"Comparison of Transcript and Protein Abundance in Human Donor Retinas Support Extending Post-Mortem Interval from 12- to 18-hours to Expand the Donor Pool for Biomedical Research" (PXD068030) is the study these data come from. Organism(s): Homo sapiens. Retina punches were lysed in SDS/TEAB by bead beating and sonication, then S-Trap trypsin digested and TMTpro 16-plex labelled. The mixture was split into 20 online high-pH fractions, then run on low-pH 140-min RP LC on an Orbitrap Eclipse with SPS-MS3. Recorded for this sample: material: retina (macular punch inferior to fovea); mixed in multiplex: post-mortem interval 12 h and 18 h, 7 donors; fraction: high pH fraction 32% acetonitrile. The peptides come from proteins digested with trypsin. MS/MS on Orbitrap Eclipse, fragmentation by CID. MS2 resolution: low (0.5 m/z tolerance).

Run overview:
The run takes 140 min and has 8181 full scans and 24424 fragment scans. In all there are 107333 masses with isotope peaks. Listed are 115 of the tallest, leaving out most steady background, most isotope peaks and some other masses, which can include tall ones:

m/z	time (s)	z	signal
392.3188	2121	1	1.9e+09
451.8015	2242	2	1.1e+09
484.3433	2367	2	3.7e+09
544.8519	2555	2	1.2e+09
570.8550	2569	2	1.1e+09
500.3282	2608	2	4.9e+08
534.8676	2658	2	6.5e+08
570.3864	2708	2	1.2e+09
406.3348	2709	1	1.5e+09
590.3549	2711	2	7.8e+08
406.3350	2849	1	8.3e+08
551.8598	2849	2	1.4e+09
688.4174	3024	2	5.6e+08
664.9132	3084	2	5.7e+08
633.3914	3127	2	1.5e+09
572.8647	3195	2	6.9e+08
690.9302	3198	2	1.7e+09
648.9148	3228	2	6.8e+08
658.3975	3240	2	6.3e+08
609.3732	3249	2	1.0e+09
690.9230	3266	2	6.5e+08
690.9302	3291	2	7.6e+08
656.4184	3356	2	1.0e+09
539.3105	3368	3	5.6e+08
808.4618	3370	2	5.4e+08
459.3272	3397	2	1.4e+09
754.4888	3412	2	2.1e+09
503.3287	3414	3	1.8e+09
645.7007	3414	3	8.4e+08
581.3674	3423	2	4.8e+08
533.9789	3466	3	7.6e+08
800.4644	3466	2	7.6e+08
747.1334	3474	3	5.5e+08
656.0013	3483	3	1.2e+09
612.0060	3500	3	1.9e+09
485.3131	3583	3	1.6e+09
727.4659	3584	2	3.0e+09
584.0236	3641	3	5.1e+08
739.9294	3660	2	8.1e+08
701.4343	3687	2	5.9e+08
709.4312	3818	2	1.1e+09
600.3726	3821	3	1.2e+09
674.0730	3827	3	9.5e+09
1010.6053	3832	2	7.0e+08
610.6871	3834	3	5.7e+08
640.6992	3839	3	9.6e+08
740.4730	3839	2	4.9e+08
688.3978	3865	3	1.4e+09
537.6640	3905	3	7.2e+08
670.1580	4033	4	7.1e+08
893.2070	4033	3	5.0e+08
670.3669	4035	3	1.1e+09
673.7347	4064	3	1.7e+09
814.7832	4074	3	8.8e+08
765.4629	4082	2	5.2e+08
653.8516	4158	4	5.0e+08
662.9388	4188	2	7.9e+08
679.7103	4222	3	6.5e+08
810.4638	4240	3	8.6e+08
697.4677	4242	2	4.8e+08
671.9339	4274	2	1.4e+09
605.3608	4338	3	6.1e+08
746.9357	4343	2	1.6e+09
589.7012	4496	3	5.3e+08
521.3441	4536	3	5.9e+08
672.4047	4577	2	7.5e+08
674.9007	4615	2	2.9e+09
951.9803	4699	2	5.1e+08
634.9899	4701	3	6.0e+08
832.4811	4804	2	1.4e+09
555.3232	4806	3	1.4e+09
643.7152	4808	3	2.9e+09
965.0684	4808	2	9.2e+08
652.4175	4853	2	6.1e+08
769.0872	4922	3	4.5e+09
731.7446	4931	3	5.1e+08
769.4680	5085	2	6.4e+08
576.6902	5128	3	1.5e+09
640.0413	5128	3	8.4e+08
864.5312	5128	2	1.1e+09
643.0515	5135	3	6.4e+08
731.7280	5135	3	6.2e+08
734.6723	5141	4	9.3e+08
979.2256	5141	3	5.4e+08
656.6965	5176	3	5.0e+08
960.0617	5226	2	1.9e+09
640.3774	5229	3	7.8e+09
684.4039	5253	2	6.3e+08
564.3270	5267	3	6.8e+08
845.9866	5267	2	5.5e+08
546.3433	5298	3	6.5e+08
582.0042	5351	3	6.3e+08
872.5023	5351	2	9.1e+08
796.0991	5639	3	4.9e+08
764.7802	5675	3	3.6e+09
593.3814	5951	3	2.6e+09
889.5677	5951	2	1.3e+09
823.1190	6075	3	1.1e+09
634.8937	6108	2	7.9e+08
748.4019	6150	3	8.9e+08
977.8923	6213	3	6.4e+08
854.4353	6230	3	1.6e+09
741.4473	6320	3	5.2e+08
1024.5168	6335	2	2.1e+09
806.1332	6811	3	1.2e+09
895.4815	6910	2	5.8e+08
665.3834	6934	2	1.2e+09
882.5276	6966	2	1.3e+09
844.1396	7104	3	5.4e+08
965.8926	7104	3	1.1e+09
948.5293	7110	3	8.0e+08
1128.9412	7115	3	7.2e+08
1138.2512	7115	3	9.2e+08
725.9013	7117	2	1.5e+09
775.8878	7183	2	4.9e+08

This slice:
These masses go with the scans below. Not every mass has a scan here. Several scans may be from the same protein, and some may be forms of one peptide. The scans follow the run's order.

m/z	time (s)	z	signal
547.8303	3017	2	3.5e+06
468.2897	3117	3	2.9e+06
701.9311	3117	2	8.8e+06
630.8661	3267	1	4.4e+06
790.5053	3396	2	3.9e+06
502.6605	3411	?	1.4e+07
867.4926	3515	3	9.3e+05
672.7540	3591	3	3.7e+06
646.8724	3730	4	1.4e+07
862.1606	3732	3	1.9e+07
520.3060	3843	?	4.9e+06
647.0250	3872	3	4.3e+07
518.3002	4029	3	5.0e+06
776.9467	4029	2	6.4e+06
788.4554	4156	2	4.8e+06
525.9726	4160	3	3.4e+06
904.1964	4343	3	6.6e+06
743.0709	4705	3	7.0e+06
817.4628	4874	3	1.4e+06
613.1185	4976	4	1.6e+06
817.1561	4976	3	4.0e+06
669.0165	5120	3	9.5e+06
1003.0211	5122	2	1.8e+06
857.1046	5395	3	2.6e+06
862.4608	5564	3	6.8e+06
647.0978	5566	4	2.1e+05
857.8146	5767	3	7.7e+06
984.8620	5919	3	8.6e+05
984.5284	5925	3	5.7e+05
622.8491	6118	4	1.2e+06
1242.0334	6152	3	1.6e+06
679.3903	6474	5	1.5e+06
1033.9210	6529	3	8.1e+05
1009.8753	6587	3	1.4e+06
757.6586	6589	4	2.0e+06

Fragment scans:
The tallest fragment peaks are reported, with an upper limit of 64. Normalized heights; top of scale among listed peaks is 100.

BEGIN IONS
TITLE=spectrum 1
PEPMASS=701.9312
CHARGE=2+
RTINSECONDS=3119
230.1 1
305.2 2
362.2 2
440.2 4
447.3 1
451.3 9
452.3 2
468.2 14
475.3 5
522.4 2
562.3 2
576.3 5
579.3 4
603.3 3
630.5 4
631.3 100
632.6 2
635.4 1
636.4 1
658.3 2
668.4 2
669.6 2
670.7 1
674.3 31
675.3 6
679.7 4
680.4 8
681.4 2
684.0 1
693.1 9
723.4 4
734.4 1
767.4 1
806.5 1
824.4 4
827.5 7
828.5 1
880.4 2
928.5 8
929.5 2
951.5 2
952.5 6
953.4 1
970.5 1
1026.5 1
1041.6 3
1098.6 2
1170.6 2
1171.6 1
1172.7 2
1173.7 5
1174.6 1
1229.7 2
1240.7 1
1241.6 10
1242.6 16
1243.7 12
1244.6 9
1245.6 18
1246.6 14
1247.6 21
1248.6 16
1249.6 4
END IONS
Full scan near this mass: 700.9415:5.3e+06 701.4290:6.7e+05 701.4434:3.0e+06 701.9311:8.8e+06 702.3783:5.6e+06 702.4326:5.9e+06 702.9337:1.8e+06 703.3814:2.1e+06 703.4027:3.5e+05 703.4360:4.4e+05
Peak annotations:
451.3	y1
693.1	prec-H2O^2
928.5	y5
680.4	y3
827.5	y4
952.5	b6
475.3	b2
576.3	b3
824.4	b5
579.3	y2
723.4	b4
1041.6	y6
362.2	b1
929.5	y5 isotope
452.3	y1 isotope
681.4	y3 isotope
828.5	y4 isotope
953.4	b6 isotope
Peptide call: [TMTpro]-GLTFTQK[TMTpro] (high, 90%)
Protein: Non-selective voltage-gated ion channel VDAC3 (VDAC3, Q9Y277)

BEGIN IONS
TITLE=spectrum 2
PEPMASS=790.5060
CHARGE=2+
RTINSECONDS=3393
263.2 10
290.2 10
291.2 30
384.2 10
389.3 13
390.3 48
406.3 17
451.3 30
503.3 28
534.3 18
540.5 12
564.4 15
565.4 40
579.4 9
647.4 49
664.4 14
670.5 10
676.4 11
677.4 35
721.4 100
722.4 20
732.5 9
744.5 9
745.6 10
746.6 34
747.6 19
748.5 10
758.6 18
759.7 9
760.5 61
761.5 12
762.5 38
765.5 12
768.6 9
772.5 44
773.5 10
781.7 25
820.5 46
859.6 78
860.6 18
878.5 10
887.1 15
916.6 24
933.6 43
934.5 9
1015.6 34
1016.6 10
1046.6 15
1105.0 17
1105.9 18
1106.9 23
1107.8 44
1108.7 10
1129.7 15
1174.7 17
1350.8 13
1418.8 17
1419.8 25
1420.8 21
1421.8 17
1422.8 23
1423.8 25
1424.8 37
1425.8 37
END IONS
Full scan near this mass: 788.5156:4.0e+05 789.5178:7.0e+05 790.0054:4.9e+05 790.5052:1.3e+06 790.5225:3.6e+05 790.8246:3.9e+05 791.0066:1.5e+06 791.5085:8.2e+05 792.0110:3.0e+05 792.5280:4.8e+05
Peak annotations:
721.4	y4
859.6	b5
760.5	b4
647.4	b3
820.5	y5
933.6	y6
565.4	y2
1015.6	b7
451.3	y1
781.7	prec-H2O^2
916.6	b6
722.4	y4 isotope
860.6	b5 isotope
534.3	b2
1174.7	y8
406.3	b1
1046.6	y7
1129.7	b8
664.4	y3
761.5	b4 isotope
1016.6	b7 isotope
934.5	y6 isotope
Peptide call: [TMTpro]-TQILVGVNK[TMTpro] (very high, 99%)
Protein: Cholinesterase (BCHE, P06276)

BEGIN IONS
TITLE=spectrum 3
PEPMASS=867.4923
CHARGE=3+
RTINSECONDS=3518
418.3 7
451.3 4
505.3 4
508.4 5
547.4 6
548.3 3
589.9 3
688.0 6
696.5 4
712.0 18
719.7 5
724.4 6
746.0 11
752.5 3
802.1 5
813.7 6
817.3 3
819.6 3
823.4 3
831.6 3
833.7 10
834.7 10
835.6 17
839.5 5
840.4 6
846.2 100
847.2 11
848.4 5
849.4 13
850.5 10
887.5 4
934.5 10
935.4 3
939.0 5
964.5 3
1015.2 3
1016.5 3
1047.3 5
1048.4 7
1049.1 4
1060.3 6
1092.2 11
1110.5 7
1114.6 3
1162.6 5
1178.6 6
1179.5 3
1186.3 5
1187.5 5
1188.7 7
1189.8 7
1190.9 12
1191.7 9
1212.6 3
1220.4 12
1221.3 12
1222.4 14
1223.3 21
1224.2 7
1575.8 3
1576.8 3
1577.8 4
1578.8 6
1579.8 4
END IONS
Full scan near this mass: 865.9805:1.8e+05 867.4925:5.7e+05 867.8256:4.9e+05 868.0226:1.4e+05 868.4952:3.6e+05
Peak annotations:
712.0	b8^2
1092.2	y15^2
934.5	y6
833.7	b10^2
418.3	b1
724.4	y4
1178.6	y8
508.4	y2
1047.3	b14^2
939.0	b12^2
451.3	y1
505.3	b2
1179.5	y8 isotope
589.9	y8^2
964.5	y12^2
935.4	y6 isotope
Peptide call: [TMTpro]-LSPAGEMK[TMTpro]PM[Oxidation]PLSEGK[TMTpro] (high, 90%) or [TMTpro]-LSPAGEM[Oxidation]K[TMTpro]PMPLSEGK[TMTpro] (very low, 10%)
Positional isomers that this scan does not fully resolve.
Protein: Bcl-2-like protein 13 (BCL2L13, Q9BXK5)

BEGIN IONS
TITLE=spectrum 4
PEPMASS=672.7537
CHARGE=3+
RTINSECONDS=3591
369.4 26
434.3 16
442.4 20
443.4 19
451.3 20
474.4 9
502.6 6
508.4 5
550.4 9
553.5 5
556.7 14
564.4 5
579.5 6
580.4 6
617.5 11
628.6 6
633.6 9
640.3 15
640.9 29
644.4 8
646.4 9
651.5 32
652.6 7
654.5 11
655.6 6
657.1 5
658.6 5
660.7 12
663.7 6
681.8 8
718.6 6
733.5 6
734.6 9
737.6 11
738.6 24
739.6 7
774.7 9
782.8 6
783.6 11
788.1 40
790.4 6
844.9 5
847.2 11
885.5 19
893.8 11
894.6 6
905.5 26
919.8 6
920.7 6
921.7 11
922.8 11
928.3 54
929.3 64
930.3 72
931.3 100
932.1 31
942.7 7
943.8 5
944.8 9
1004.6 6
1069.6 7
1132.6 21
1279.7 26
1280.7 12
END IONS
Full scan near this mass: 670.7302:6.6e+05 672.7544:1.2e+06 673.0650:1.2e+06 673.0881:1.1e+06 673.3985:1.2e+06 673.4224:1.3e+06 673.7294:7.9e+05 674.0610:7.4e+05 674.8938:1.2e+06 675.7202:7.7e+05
Peak annotations:
788.1	b9^2
369.4	b1^2
1279.7	y12
738.6	b8^2
442.4	y4
640.3	y12^2
1280.7	y12 isotope
921.7	b12^2
783.6	y7
654.5	y6
737.6	b1
617.5	b6^2
474.4	b3^2
1069.6	y10
1004.6	b4
919.8	a3
553.5	b5^2
Peptide call: [TMTpro]-K[TMTpro]PLGTQELVPGLR (high, 90%)
Protein: Isoform 2 of Ubiquitin carboxyl-terminal hydrolase 19 (USP19, O94966-2)

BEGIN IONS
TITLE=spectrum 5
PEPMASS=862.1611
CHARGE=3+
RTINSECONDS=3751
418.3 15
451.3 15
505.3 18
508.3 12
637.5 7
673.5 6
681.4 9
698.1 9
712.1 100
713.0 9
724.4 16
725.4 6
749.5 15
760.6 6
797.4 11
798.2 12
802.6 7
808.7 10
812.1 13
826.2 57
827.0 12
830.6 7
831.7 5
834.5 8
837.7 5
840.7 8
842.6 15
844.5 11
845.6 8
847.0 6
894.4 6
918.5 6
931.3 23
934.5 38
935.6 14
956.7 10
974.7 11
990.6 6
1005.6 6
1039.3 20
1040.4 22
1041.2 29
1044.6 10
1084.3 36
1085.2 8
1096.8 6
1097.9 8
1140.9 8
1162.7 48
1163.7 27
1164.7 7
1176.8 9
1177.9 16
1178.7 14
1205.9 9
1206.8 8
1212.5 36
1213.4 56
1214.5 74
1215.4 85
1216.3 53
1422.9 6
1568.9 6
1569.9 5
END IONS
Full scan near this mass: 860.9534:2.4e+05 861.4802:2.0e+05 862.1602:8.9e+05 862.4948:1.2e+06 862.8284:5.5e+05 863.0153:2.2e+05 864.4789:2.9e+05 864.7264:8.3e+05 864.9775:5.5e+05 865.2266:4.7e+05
Relative to scan 3, the neutral mass is about 15.99 Da lighter. Recurring here: scan 3's b1, b2, b8^2, y1, y2, y4 and y6. Shifted by that mass, divided by the ion's charge: scan 3's b10^2 to 826.2, b12^2 to 931.3, b14^2 to 1039.3, y8 to 1162.7, y12^2 to 956.7.
Peak annotations:
712.1	b8^2
826.2	b10^2
1162.7	y8
934.5	y6
1084.3	y15^2
1163.7	y8 isotope
931.3	b12^2
1040.4	y14^2
1039.3	b14^2
505.3	b2
724.4	y4
418.3	b1
451.3	y1
935.6	y6 isotope
798.2	y9^2
508.3	y2
974.7	b13^2
956.7	y12^2
637.5	y3
990.6	b7
673.5	b4
1422.9	b8
725.4	y4 isotope
760.6	b9^2
837.7	y5
Peptide call: [TMTpro]-LSPAGEMK[TMTpro]PMPLSEGK[TMTpro] (very high, 99%)
Protein: Bcl-2-like protein 13 (BCL2L13, Q9BXK5)

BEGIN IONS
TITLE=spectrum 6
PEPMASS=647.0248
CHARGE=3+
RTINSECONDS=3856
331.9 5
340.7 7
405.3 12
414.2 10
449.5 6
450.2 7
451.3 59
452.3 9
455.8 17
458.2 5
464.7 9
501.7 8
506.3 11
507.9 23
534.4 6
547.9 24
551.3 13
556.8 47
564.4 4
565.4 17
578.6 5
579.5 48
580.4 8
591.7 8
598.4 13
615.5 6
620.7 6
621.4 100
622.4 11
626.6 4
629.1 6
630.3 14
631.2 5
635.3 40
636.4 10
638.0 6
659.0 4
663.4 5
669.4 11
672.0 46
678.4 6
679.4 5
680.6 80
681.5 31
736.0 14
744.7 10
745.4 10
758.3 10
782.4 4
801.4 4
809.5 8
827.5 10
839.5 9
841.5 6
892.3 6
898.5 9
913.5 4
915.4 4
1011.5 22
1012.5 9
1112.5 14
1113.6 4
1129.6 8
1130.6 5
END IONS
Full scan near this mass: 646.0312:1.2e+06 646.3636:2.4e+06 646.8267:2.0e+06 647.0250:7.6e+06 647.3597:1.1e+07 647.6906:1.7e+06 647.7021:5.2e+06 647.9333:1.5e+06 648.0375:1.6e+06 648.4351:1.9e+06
Compared with scan 1, this peptide measures about 536.20 Da heavier. Shared peaks include that scan's y1, y2 and y4. Shifted by that mass: scan 1's b1 to 898.5 (b5 here), b2 to 1011.5 (b6 here), b3 to 1112.5 (b7 here).
Peak annotations:
621.4	b8-H2O^2
680.6	y3 or b9^2
451.3	y1
579.5	y2
556.8	b7^2
672.0	b9-H2O^2
547.9	b7-H2O^2
1011.5	b6
455.8	y5-H2O^2
736.0	b10-H2O^2
1112.5	b7
630.3	b8^2
506.3	b6^2
827.5	y4
414.2	y4^2
898.5	b5
464.7	y5^2
1012.5	b6 isotope
452.3	y1 isotope
580.4	y2 isotope
809.5	y4-H2O
340.7	y3^2
678.4	b3
841.5	b4
663.4	y3-NH3
1113.6	b7 isotope
564.4	b2
Peptide call: [TMTpro]-VC[Carbamidomethyl]NYGLTFTQK[TMTpro] (very high, 99%)
Protein: Non-selective voltage-gated ion channel VDAC3 (VDAC3, Q9Y277)

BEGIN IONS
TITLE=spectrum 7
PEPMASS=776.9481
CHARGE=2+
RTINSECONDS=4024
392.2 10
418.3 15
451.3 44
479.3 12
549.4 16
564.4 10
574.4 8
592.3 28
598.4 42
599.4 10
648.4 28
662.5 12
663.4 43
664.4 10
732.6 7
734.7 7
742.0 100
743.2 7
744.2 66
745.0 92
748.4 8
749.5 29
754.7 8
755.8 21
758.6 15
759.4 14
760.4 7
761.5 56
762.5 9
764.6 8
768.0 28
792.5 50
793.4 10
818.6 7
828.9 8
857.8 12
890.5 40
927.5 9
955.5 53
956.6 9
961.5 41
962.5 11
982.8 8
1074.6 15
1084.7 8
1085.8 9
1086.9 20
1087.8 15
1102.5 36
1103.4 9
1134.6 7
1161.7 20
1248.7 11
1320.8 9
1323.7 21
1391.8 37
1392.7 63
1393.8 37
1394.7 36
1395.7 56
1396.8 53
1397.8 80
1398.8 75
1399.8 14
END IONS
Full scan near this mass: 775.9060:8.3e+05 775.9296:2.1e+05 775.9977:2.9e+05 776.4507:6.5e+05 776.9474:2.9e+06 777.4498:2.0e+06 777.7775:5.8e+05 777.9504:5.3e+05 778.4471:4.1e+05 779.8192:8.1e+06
Peak annotations:
761.5	y3
955.5	b6
792.5	b5
451.3	y1
663.4	b4
598.4	y2
961.5	y5
890.5	y4
1102.5	b7
768.0	prec-H2O^2
592.3	b3
1161.7	y7
1074.6	y6
479.3	b2
962.5	y5 isotope
664.4	b4 isotope
392.2	b1
793.4	b5 isotope
564.4	a3
599.4	y2 isotope
762.5	y3 isotope
1103.4	b7 isotope
956.6	b6 isotope
927.5	a6
574.4	b3-H2O
1084.7	b7-H2O
Peptide call: [TMTpro]-SSLAEYFK[TMTpro] (very high, 99%)
Protein: Nuclear RNA export factor 1 (NXF1, Q9UBU9)

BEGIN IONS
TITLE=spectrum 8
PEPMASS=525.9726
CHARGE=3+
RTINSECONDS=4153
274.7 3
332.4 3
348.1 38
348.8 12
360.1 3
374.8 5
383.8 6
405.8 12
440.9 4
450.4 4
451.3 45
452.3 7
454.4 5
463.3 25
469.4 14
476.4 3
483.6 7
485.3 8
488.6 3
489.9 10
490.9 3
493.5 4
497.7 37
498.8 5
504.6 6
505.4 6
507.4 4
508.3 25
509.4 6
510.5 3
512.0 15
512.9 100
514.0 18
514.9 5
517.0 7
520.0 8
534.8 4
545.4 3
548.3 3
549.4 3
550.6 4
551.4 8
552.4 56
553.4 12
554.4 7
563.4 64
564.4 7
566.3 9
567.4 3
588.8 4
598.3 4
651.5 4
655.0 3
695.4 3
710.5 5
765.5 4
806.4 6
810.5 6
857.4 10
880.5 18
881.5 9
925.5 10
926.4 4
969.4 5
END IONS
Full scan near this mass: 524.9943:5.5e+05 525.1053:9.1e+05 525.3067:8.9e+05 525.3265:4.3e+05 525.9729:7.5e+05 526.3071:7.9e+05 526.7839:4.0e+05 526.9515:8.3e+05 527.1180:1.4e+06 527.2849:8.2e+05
Peak annotations:
512.9	b6^2
563.4	b7^2
552.4	y2
451.3	y1
463.3	b5^2
405.8	b4^2
553.4	y2 isotope
925.5	b5
566.3	b2
520.0	prec-H2O^3
452.3	y1 isotope
383.8	y4^2
810.5	b4
926.4	b5 isotope
651.5	y3
548.3	b2-H2O
567.4	b2 isotope
Peptide call: [TMTpro]-NFPFDVTK[TMTpro] (very high, 99%)
Protein: RNA-binding protein 12B (RBM12B, Q8IXT5)

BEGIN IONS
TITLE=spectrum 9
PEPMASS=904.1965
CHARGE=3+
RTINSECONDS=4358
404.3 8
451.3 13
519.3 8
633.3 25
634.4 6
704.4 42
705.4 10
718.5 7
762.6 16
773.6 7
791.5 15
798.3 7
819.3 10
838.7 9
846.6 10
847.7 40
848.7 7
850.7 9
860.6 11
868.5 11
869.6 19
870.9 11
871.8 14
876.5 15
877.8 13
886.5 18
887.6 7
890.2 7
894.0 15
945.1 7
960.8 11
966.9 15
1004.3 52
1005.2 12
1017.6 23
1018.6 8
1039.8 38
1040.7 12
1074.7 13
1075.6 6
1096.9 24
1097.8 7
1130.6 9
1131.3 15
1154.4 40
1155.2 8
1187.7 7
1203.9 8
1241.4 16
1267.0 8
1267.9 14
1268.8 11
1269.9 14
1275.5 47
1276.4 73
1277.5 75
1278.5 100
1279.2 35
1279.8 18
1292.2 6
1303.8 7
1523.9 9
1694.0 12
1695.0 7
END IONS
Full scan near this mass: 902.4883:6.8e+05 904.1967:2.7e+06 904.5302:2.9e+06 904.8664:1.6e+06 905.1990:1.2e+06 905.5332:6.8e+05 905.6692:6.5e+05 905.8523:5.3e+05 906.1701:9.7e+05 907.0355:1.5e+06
Peak annotations:
1004.3	y16^2 or b16^2
704.4	y4 or b4
1154.4	y19^2
847.7	y13^2
1039.8	y17^2
633.3	b3
1096.9	y18^2
1017.6	b7
869.6	b14^2
886.5	b6-H2O
762.6	y11^2
791.5	b5
876.5	a6
1074.7	y7
451.3	y1
1694.0	y13
960.8	y15^2
860.6	y5 or b14-H2O^2
819.3	y12^2 or b13^2
838.7	y13-H2O^2
1523.9	y11
1130.6	b19^2
404.3	b1
1018.6	b7 isotope
519.3	b2
773.6	b5-H2O
1303.8	y9
1187.7	b9
1695.0	y13 isotope
1075.6	y7 isotope
634.4	b3 isotope
Peptide call: [TMTpro]-VN[Deamidated]NASLIGLGYTQTLRPGVK[TMTpro] (moderate, 75%) or [TMTpro]-VNN[Deamidated]ASLIGLGYTQTLRPGVK[TMTpro] (very low, 25%)
Positional isomers that this scan does not fully resolve.
Protein: Non-selective voltage-gated ion channel VDAC3 (VDAC3, Q9Y277)

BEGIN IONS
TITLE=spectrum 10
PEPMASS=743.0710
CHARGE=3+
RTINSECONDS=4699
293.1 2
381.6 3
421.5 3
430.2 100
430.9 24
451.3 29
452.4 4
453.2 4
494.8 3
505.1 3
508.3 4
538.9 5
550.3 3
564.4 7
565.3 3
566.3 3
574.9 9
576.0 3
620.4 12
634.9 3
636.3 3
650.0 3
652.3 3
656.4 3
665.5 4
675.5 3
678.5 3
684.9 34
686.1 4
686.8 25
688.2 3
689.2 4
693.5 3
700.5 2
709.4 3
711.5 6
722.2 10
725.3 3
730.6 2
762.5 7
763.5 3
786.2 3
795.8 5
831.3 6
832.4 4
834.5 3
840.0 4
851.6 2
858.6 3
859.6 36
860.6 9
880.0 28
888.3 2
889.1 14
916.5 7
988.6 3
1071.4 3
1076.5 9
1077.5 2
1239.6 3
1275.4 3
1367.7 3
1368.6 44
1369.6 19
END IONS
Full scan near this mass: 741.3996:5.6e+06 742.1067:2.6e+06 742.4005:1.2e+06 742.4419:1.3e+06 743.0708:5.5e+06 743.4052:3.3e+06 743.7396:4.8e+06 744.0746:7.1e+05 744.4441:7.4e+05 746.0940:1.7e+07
Peak annotations:
430.2	y5^2
1368.6	b8
859.6	y5
684.9	b8^2
451.3	y1
880.0	b12-H2O^2
1369.6	b8 isotope
889.1	b12^2
620.4	b7^2
860.6	y5 isotope
1076.5	b6
916.5	b5
564.4	y2
762.5	y4
538.9	b6^2
665.5	y3
452.4	y1 isotope
494.8	y6^2
1239.6	b7
565.3	y2 isotope
988.6	y6
763.5	y4 isotope
1077.5	b6 isotope
Peptide call: [TMTpro]-TSYFLC[Carbamidomethyl]YEPPTIK[TMTpro] (very high, 99%)
Protein: Glucose 1,6-bisphosphate synthase (PGM2L1, Q6PCE3)

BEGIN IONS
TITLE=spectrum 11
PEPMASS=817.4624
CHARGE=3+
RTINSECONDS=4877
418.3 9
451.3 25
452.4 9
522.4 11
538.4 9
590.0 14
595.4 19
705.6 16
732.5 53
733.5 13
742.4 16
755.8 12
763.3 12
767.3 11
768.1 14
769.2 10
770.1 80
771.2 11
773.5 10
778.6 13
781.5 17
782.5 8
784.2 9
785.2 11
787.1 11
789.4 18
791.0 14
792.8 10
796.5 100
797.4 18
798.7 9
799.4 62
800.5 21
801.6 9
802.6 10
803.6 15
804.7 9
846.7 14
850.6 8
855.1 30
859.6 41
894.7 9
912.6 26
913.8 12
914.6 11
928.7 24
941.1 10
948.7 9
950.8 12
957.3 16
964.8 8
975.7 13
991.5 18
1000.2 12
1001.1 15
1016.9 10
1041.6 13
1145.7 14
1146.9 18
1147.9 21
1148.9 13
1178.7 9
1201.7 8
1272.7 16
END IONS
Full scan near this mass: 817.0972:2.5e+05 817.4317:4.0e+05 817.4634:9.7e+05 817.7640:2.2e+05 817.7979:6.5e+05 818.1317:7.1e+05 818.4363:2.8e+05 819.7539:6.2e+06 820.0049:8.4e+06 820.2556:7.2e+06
Peak annotations:
770.1	b12^2
799.4	y5
855.1	b14^2
912.6	y6
451.3	y1
800.5	y5 isotope
595.4	y3
705.6	b11^2
742.4	y4
1272.7	b10
957.3	b16^2
1041.6	y7
913.8	y6 isotope
418.3	b1
538.4	y2
452.4	y1 isotope
1178.7	y8
1201.7	b9
Peptide call: [TMTpro]-IC[Carbamidomethyl]AGPTALLAHEIGFGSK[TMTpro] (very high, 99%)
Protein: Parkinson disease protein 7 (PARK7, Q99497)

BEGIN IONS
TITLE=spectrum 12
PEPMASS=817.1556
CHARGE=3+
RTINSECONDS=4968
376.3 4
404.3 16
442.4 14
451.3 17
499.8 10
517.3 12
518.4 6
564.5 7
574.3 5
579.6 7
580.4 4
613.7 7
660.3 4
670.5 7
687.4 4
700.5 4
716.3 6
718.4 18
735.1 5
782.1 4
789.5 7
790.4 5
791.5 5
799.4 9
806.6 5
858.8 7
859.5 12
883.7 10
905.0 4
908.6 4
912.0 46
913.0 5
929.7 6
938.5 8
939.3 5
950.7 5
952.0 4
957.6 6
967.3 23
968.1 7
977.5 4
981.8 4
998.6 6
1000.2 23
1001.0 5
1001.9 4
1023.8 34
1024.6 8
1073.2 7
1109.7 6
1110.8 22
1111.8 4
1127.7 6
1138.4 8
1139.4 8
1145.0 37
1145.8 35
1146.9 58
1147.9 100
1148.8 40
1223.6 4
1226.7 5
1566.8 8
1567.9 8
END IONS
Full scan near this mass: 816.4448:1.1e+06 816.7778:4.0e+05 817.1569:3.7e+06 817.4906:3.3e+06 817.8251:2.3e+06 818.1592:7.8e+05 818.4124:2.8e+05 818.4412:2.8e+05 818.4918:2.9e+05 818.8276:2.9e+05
Peak annotations:
1023.8	y12^2
967.3	y11^2
1000.2	b12^2
1110.8	b7 or y4-NH3
451.3	y1
404.3	b1
442.4	y2^2
517.3	b2
499.8	y3^2
883.7	y2
1567.9	b11 isotope
938.5	y10^2
1566.8	b11
564.5	y4^2
670.5	y6^2
1127.7	y4
929.7	y10-H2O^2
998.6	y3
1109.7	y4-H2O
1226.7	y5
574.3	b3
735.1	y7^2
1223.6	b8
376.3	a1
Peptide call: [TMTpro]-VIGPFYEIVEDK[TMTpro]K[TMTpro] (very high, 99%)
Protein: Acyl-CoA-binding domain-containing protein 5 (ACBD5, Q5T8D3)

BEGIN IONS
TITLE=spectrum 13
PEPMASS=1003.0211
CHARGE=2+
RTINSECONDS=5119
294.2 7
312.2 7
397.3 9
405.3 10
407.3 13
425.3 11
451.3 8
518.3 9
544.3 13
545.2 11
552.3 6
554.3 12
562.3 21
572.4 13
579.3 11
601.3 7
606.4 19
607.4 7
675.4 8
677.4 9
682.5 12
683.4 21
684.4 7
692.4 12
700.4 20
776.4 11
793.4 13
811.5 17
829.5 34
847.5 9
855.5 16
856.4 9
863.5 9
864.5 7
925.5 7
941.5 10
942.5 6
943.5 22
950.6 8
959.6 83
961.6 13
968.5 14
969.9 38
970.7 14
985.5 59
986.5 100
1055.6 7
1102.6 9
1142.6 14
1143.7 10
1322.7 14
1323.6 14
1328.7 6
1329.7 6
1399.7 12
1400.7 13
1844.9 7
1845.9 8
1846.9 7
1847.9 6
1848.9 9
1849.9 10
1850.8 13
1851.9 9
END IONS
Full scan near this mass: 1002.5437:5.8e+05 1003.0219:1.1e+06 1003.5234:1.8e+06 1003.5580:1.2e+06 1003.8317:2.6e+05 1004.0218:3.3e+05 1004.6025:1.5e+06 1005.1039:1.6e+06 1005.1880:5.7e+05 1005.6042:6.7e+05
Peak annotations:
683.4	y3
700.4	y10^2
606.4	b2
855.5	y5
968.5	y6
1322.7	b9
1323.6	b9 isotope
1142.6	y8
1400.7	y10 isotope
1399.7	y10
1143.7	y8 isotope
863.5	b4
856.4	y5 isotope
677.4	b3
451.3	y1
950.6	b5 or y6-H2O
684.4	y3 isotope
864.5	b4 isotope
607.4	b2 isotope
1055.6	y7
552.3	y2
1329.7	y9 isotope
1328.7	y9
Peptide call: [TMTpro]-WDAWSSLGDMTK[TMTpro] (very high, 99%)
Protein: Acyl-CoA-binding domain-containing protein 5 (ACBD5, Q5T8D3)

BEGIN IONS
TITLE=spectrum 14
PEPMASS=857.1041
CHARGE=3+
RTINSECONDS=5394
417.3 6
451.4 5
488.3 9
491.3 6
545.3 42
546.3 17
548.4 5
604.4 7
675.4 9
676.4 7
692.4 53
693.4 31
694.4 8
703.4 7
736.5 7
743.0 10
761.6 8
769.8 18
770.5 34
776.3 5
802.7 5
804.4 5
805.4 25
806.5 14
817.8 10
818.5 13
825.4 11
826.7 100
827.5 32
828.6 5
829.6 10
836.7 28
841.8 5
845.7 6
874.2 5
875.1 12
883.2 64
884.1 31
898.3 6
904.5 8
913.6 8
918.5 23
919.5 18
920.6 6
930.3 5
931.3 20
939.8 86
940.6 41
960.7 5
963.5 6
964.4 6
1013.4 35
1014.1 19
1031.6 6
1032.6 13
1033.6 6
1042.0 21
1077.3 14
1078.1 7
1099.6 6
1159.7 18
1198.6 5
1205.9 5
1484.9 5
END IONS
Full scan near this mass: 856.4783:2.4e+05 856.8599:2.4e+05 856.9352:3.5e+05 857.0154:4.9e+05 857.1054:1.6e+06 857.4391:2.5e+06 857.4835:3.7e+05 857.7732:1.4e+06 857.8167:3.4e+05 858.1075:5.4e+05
Peak annotations:
826.7	b11^2
939.8	b13^2
883.2	b12^2
692.4	y6
545.3	y5
1013.4	b14^2
693.4	y6 isotope
805.4	y7
918.5	y8
1159.7	y10
769.8	b10^2
546.3	y5 isotope
806.5	y7 isotope
1077.3	b16^2
1032.6	b6-H2O or b15-H2O^2
675.4	b3
488.3	y4
604.4	b2
491.3	b1
1031.6	y9
963.5	b5
417.3	y3
Peptide call: [TMTpro]-WLAC[Carbamidomethyl]QSMDNQILIFGAQNR (very high, 99%)
Protein: Pre-mRNA-processing factor 17 (CDC40, O60508)

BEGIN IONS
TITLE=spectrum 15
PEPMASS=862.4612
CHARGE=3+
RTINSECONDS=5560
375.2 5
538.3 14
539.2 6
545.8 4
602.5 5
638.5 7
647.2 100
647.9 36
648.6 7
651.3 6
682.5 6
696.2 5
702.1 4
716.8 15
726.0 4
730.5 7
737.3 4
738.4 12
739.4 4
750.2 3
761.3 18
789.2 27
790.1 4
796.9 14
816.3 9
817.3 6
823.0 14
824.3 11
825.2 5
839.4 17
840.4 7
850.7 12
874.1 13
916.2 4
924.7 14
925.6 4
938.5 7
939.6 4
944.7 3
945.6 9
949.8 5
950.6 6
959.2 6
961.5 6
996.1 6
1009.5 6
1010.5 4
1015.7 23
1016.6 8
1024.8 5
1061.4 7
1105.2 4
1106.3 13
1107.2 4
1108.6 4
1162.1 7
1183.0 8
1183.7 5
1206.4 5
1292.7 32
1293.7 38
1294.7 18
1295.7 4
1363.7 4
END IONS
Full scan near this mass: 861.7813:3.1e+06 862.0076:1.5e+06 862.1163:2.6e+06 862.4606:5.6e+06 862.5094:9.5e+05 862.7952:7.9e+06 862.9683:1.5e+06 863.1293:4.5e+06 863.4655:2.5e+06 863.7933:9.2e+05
Peak annotations:
647.2	b10^2 or y11^2
1293.7	b10
1292.7	y11
789.2	b12^2
1015.7	b17-H2O^2
1294.7	b10 isotope
839.4	y7
924.7	b15^2
538.3	y4
874.1	b14^2
1106.3	b18^2
738.4	y6
824.3	b13^2
938.5	y8
840.4	y7 isotope
730.5	b4
682.5	y12^2
1009.5	y9
651.3	y5
539.2	y4 isotope
961.5	b7
602.5	b3
375.2	y3
939.6	y8 isotope
1108.6	b8
1363.7	y12
1010.5	y9 isotope
Peptide call: [TMTpro]-AILQSGSFNAPWAVTSLYEAR (very high, 99%)
Protein: Cholinesterase (BCHE, P06276)

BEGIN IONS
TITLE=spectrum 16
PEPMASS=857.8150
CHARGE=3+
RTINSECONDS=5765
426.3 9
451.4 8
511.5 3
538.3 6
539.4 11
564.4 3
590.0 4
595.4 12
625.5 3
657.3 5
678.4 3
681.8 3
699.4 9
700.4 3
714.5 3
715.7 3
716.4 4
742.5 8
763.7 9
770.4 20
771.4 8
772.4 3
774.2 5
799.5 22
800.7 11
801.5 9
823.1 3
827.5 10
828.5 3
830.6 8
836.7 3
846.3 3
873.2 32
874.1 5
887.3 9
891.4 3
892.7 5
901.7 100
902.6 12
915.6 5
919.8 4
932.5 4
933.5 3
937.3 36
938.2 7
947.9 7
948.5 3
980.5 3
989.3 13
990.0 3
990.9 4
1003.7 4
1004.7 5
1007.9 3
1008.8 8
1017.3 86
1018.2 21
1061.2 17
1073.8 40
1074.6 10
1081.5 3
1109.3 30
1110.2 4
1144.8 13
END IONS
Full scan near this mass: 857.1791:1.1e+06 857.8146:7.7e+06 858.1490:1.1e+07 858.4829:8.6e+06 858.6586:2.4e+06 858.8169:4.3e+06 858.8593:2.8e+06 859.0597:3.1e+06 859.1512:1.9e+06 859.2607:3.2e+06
Against scan 11, this peptide measures about 121.06 Da heavier. The peaks in common include that scan's y1, y2, y3, y4 and y5. Shifted by that mass, divided by the ion's charge: that scan's b1 to 539.4 (b6 here), b12^2 to 830.6 (b17^2 here), b14^2 to 915.6 (b19^2 here).
Peak annotations:
901.7	y15^2
1017.3	y17^2
1073.8	y18^2
937.3	y16^2
873.2	y14^2
1109.3	y19^2
799.5	y5
770.4	b8
1061.2	b22^2
989.3	b20^2
1144.8	y20^2
595.4	y3
539.4	b6
827.5	b9
763.7	y20^3
426.3	b5
699.4	b7
887.3	b18^2
451.4	y1
771.4	b8 isotope
830.6	b17^2
742.5	y4
1008.8	b21-H2O^2 or y17-NH3^2
538.3	y2
915.6	b19^2
774.2	y12^2
828.5	b9 isotope
700.4	b7 isotope
Peptide call: GLIAAIC[Carbamidomethyl]AGPTALLAHEIGFGSK[TMTpro] (very high, 99%)
Protein: Parkinson disease protein 7 (PARK7, Q99497)

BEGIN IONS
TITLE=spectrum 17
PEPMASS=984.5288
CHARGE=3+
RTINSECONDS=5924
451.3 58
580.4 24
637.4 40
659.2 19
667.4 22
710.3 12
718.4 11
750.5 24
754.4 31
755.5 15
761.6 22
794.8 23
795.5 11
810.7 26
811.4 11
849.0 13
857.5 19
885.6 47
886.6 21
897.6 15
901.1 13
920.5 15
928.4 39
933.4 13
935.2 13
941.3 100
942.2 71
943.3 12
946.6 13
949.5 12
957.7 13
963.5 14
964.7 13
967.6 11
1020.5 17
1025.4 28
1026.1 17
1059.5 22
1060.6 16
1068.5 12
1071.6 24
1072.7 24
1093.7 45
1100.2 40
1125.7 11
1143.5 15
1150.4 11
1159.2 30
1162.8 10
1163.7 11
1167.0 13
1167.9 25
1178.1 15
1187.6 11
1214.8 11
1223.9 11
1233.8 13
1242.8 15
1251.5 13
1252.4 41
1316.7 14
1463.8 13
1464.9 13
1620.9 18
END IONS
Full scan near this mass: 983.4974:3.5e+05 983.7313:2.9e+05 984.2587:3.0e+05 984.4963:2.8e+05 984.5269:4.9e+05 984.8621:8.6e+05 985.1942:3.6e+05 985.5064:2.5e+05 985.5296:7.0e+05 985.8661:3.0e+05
Peak annotations:
941.3	b14^2
451.3	y1
885.6	y5
928.4	b6-H2O
754.4	y4
810.7	b12^2
1167.9	y18^2
580.4	y2
1071.6	y7
667.4	y3
886.6	y5 isotope
755.5	y4 isotope
1316.7	b9
1463.8	b10
1464.9	b10 isotope
946.6	b6
1187.6	b8
967.6	y6-NH3
Peptide call: [TMTpro]-LISEAQIQEFGVNFSVMSSEK[TMTpro] (very high, 99%)
Protein: RNA-binding protein 12B (RBM12B, Q8IXT5)

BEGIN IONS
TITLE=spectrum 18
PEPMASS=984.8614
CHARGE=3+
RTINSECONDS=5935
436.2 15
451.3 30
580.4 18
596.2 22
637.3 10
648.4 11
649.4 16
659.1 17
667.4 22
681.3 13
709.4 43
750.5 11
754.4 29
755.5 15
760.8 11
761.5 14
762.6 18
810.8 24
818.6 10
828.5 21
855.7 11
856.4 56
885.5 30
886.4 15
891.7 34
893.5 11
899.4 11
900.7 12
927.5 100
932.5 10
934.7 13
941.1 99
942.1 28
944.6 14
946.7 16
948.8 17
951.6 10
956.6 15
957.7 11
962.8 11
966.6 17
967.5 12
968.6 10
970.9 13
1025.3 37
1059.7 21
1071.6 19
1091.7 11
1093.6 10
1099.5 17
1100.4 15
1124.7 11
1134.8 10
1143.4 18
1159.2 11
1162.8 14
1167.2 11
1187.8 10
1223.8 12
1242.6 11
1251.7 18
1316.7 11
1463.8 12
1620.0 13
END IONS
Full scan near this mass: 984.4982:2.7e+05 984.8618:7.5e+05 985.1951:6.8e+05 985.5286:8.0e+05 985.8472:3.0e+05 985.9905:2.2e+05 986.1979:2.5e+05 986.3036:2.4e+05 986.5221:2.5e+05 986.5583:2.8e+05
Peak annotations:
941.1	b14^2
1025.3	b16-H2O^2
885.5	y5
451.3	y1
754.4	y4
810.8	b12^2
667.4	y3
1059.7	b7
1071.6	y7
580.4	y2
1143.4	b18^2
649.4	y3-H2O
946.7	b6 or y14^2
886.4	y5 isotope
755.5	y4 isotope
1620.0	b12
1463.8	b10
1316.7	b9
818.6	y12^2 or b5
1187.8	b8
Peptide call: [TMTpro]-LISEAQIQEFGVNFSVMSSEK[TMTpro] isolated at M+1 (very high, 98%)
Protein: RNA-binding protein 12B (RBM12B, Q8IXT5)

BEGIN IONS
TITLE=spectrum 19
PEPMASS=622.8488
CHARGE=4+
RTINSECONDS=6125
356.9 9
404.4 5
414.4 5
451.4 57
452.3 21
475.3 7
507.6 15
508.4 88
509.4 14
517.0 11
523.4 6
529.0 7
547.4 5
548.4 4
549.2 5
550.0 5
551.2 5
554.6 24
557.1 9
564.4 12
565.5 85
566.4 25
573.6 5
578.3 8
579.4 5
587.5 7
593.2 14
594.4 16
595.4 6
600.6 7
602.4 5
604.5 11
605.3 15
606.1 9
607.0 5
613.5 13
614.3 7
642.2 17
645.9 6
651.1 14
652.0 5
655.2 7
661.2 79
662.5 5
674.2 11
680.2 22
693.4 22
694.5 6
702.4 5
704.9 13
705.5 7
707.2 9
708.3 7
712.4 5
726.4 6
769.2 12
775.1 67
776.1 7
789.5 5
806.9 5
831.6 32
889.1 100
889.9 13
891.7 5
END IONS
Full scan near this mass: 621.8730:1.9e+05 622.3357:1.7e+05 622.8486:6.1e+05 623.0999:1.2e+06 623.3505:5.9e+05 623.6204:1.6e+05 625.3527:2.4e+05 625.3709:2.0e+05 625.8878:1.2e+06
Peak annotations:
889.1	b12^2
508.4	y2
565.5	y3 or b2
775.1	b10^2
451.4	y1
831.6	b11^2
693.4	b9^2
452.3	y1 isotope
509.4	y2 isotope
356.9	y4^2
702.4	b3
712.4	y4
Peptide call: [TMTpro]-IFHIVENDLYIDFGGK[TMTpro] (very high, 99%)
Protein: Small ribosomal subunit protein bS1m (MRPS28, Q9Y2Q9)

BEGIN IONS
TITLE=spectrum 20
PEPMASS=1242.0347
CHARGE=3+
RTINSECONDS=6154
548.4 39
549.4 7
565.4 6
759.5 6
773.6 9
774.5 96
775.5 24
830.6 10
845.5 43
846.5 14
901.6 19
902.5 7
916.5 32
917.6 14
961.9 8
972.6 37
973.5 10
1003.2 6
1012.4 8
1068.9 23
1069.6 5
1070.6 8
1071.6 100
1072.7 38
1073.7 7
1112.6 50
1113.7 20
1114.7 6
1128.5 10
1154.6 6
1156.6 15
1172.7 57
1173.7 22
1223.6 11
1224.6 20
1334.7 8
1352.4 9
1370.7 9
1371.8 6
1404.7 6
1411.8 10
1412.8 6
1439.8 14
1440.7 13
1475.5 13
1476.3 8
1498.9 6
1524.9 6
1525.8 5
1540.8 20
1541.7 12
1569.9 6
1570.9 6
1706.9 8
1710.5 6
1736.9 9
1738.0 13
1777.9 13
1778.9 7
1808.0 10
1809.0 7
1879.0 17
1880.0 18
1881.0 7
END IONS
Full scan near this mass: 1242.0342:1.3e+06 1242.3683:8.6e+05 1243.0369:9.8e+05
Peak annotations:
1071.6	b10
774.5	y4
1172.7	b11
1112.6	y8
845.5	y5
548.4	y2
1072.7	b10 isotope
972.6	b9
916.5	y6
775.5	y4 isotope
1068.9	b22-H2O^2
1173.7	b11 isotope
1224.6	y9-NH3
1113.7	y8 isotope
901.6	b8
1156.6	y20^2
1439.8	b29^2
846.5	y5 isotope
917.6	y6 isotope
1738.0	b18
1475.5	b30^2
1223.6	y9-H2O
1411.8	b14 or y26^2
973.5	b9 isotope
830.6	b7
1370.7	y10
902.5	b8 isotope
549.4	y2 isotope
1570.9	y12 isotope
1524.9	b15
1154.6	b11-H2O
1498.9	y11
1569.9	y12
1371.8	y10 isotope
759.5	b6
1525.8	b15 isotope
Peptide call: [TMTpro]-AVAAAAAAAVTPAAIAAATTTLAQEEPVAAPEPK[TMTpro] isolated at M+1 (very high, 99%)
Protein: Serine/arginine repetitive matrix protein 1 (SRRM1, Q8IYB3)

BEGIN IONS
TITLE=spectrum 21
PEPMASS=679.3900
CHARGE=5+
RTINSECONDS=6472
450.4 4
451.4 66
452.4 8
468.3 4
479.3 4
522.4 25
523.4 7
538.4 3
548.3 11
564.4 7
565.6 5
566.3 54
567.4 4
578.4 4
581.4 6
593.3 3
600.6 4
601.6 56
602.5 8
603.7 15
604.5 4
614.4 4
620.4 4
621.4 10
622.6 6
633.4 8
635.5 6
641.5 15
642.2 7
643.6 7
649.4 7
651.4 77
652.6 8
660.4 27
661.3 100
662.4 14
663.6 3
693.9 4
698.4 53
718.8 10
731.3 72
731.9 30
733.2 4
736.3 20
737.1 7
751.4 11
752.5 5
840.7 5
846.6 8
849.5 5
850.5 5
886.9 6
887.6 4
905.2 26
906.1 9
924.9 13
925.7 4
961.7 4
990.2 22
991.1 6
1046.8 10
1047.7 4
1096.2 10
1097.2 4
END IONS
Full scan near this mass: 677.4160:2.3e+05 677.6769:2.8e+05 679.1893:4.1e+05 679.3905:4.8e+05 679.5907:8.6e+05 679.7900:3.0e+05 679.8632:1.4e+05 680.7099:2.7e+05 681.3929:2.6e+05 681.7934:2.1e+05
Peak annotations:
651.4	y10^2
451.4	y1
601.6	y9^2
905.2	b13^2
522.4	y2
990.2	b15^2
1096.2	b17^2
1046.8	b16^2
621.4	y3
452.4	y1 isotope
Peptide call: [TMTpro]-AFSEADMERPLQELGLVPSAVLIVAK[TMTpro] isolated at M+1 (high, 90%)
Protein: UBX domain-containing protein 1 (UBXN1, Q04323)

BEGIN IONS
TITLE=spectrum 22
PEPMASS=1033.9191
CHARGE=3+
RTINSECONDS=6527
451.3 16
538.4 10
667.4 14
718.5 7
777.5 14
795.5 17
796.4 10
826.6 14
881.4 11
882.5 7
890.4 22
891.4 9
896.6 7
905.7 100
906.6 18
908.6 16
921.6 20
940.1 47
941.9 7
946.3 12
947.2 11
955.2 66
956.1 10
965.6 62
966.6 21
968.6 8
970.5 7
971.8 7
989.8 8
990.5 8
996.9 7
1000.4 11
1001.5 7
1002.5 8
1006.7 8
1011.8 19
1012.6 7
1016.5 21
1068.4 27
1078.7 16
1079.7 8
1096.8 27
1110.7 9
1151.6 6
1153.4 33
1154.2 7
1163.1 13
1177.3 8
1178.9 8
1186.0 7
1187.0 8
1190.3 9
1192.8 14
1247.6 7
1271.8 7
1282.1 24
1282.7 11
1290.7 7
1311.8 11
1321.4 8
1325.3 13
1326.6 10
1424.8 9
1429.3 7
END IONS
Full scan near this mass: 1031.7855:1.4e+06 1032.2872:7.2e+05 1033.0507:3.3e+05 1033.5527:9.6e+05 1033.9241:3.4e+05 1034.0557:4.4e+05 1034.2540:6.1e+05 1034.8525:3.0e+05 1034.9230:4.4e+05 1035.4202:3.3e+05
Peak annotations:
905.7	b15^2
955.2	b16^2
965.6	y6
1153.4	b20^2
1096.8	b19^2
1068.4	b18^2
1282.1	b22^2
966.6	y6 isotope
1011.8	b17^2
795.5	y4
908.6	y5
451.3	y1
1078.7	y7
667.4	y3
777.5	b12^2 or y4-H2O
946.3	b16-H2O^2
1311.8	b10
538.4	y2
796.4	y4 isotope
1424.8	b11
1002.5	b17-H2O^2
1079.7	y7 isotope
1290.7	y9
896.6	b15-H2O^2
Peptide call: [TMTpro]-FLGATTDTTVLEANAVLLGIQESK[TMTpro] (high, 90%)
Protein: Small ribosomal subunit protein bS1m (MRPS28, Q9Y2Q9)

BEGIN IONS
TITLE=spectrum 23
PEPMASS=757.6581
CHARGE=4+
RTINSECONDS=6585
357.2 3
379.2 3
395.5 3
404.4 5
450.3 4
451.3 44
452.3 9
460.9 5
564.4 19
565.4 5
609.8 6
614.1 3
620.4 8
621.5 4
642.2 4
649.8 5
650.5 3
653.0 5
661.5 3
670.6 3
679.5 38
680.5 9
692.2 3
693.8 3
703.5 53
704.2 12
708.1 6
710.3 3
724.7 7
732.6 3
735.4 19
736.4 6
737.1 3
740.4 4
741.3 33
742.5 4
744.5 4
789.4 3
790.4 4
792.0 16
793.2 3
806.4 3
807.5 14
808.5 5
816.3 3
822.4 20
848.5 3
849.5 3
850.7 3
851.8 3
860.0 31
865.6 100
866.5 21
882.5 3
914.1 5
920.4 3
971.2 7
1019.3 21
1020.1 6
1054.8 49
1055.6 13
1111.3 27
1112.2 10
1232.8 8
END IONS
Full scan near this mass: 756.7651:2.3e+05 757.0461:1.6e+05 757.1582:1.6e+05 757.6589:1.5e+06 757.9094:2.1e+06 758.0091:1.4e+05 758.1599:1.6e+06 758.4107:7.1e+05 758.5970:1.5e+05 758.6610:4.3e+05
Peak annotations:
865.6	b11^2
1054.8	b15^2
451.3	y1
679.5	y3
1111.3	b16^2
1019.3	b14^2
564.4	y2
792.0	b10^2
807.5	y4
680.5	y3 isotope
1232.8	b18^2
808.5	y4 isotope
565.4	y2 isotope
914.1	b12^2
790.4	y4-NH3
661.5	y3-H2O
789.4	y4-H2O
710.3	b9^2
Peptide call: [TMTpro]-FSEAEHWLDYFPPLAIQDLK[TMTpro] (very high, 99%)
Protein: Leucine--tRNA ligase, cytoplasmic (LARS1, Q9P2J5)

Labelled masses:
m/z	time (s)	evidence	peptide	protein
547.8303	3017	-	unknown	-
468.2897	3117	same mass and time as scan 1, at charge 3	[TMTpro]-GLTFTQK[TMTpro]	VDAC3
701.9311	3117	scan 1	[TMTpro]-GLTFTQK[TMTpro]	VDAC3
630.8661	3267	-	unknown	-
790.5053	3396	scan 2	[TMTpro]-TQILVGVNK[TMTpro]	BCHE
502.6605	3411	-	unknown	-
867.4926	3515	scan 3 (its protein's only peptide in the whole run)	[TMTpro]-LSPAGEMK[TMTpro]PM[Oxidation]PLSEGK[TMTpro] (site uncertain)	BCL2L13 (rests on one peptide)
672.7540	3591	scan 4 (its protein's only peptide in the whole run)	[TMTpro]-K[TMTpro]PLGTQELVPGLR	USP19 (rests on one peptide)
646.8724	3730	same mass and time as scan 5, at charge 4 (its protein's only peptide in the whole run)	[TMTpro]-LSPAGEMK[TMTpro]PMPLSEGK[TMTpro]	BCL2L13 (rests on one peptide)
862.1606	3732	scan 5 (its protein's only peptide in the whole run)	[TMTpro]-LSPAGEMK[TMTpro]PMPLSEGK[TMTpro]	BCL2L13 (rests on one peptide)
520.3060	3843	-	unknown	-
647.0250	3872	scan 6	[TMTpro]-VC[Carbamidomethyl]NYGLTFTQK[TMTpro]	VDAC3
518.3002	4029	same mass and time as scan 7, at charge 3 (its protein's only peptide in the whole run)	[TMTpro]-SSLAEYFK[TMTpro]	NXF1 (rests on one peptide)
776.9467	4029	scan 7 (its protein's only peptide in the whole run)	[TMTpro]-SSLAEYFK[TMTpro]	NXF1 (rests on one peptide)
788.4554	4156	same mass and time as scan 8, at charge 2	[TMTpro]-NFPFDVTK[TMTpro]	RBM12B
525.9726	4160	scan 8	[TMTpro]-NFPFDVTK[TMTpro]	RBM12B
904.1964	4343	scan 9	[TMTpro]-VN[Deamidated]NASLIGLGYTQTLRPGVK[TMTpro] (site uncertain)	VDAC3
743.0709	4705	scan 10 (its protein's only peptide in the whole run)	[TMTpro]-TSYFLC[Carbamidomethyl]YEPPTIK[TMTpro]	PGM2L1 (rests on one peptide)
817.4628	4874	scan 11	[TMTpro]-IC[Carbamidomethyl]AGPTALLAHEIGFGSK[TMTpro]	PARK7
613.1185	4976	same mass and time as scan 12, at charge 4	[TMTpro]-VIGPFYEIVEDK[TMTpro]K[TMTpro]	ACBD5
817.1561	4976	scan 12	[TMTpro]-VIGPFYEIVEDK[TMTpro]K[TMTpro]	ACBD5
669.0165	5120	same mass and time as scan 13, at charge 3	[TMTpro]-WDAWSSLGDMTK[TMTpro]	ACBD5
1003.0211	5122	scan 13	[TMTpro]-WDAWSSLGDMTK[TMTpro]	ACBD5
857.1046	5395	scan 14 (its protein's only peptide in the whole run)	[TMTpro]-WLAC[Carbamidomethyl]QSMDNQILIFGAQNR	CDC40 (rests on one peptide)
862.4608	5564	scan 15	[TMTpro]-AILQSGSFNAPWAVTSLYEAR	BCHE
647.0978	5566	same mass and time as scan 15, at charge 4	[TMTpro]-AILQSGSFNAPWAVTSLYEAR	BCHE
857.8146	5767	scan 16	GLIAAIC[Carbamidomethyl]AGPTALLAHEIGFGSK[TMTpro]	PARK7
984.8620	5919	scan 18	[TMTpro]-LISEAQIQEFGVNFSVMSSEK[TMTpro] isolated at M+1	RBM12B
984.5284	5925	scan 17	[TMTpro]-LISEAQIQEFGVNFSVMSSEK[TMTpro]	RBM12B
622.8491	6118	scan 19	[TMTpro]-IFHIVENDLYIDFGGK[TMTpro]	MRPS28
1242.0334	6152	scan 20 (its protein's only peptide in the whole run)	[TMTpro]-AVAAAAAAAVTPAAIAAATTTLAQEEPVAAPEPK[TMTpro] isolated at M+1	SRRM1 (rests on one peptide)
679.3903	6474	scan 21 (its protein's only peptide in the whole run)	[TMTpro]-AFSEADMERPLQELGLVPSAVLIVAK[TMTpro] isolated at M+1	UBXN1 (rests on one peptide)
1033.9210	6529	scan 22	[TMTpro]-FLGATTDTTVLEANAVLLGIQESK[TMTpro]	MRPS28
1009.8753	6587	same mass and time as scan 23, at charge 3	[TMTpro]-FSEAEHWLDYFPPLAIQDLK[TMTpro]	LARS1
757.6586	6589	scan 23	[TMTpro]-FSEAEHWLDYFPPLAIQDLK[TMTpro]	LARS1

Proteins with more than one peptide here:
- Scans 1, 6 and 9: 3 peptides of Non-selective voltage-gated ion channel VDAC3 (VDAC3, Q9Y277). These scans cover residues 64-74 and 237-256 of its 283 residues.
- Scans 2 and 15: 2 peptides of Cholinesterase (BCHE, P06276). These scans cover residues 248-268 and 343-351 of its 602 residues.
- Scans 8, 17 and 18: 2 peptides of RNA-binding protein 12B (RBM12B, Q8IXT5). These scans cover residues 406-413 and 474-494 of its 1001 residues.
- Scans 11 and 16: 2 peptides of Parkinson disease protein 7 (PARK7, Q99497). These scans cover residues 100-122 of its 189 residues.
- Scans 12 and 13: 2 peptides of Acyl-CoA-binding domain-containing protein 5 (ACBD5, Q5T8D3). These scans cover residues 99-110 and 140-152 of its 534 residues.
- Scans 19 and 22: 2 peptides of Small ribosomal subunit protein bS1m (MRPS28, Q9Y2Q9). These scans cover residues 104-119 and 153-176 of its 187 residues.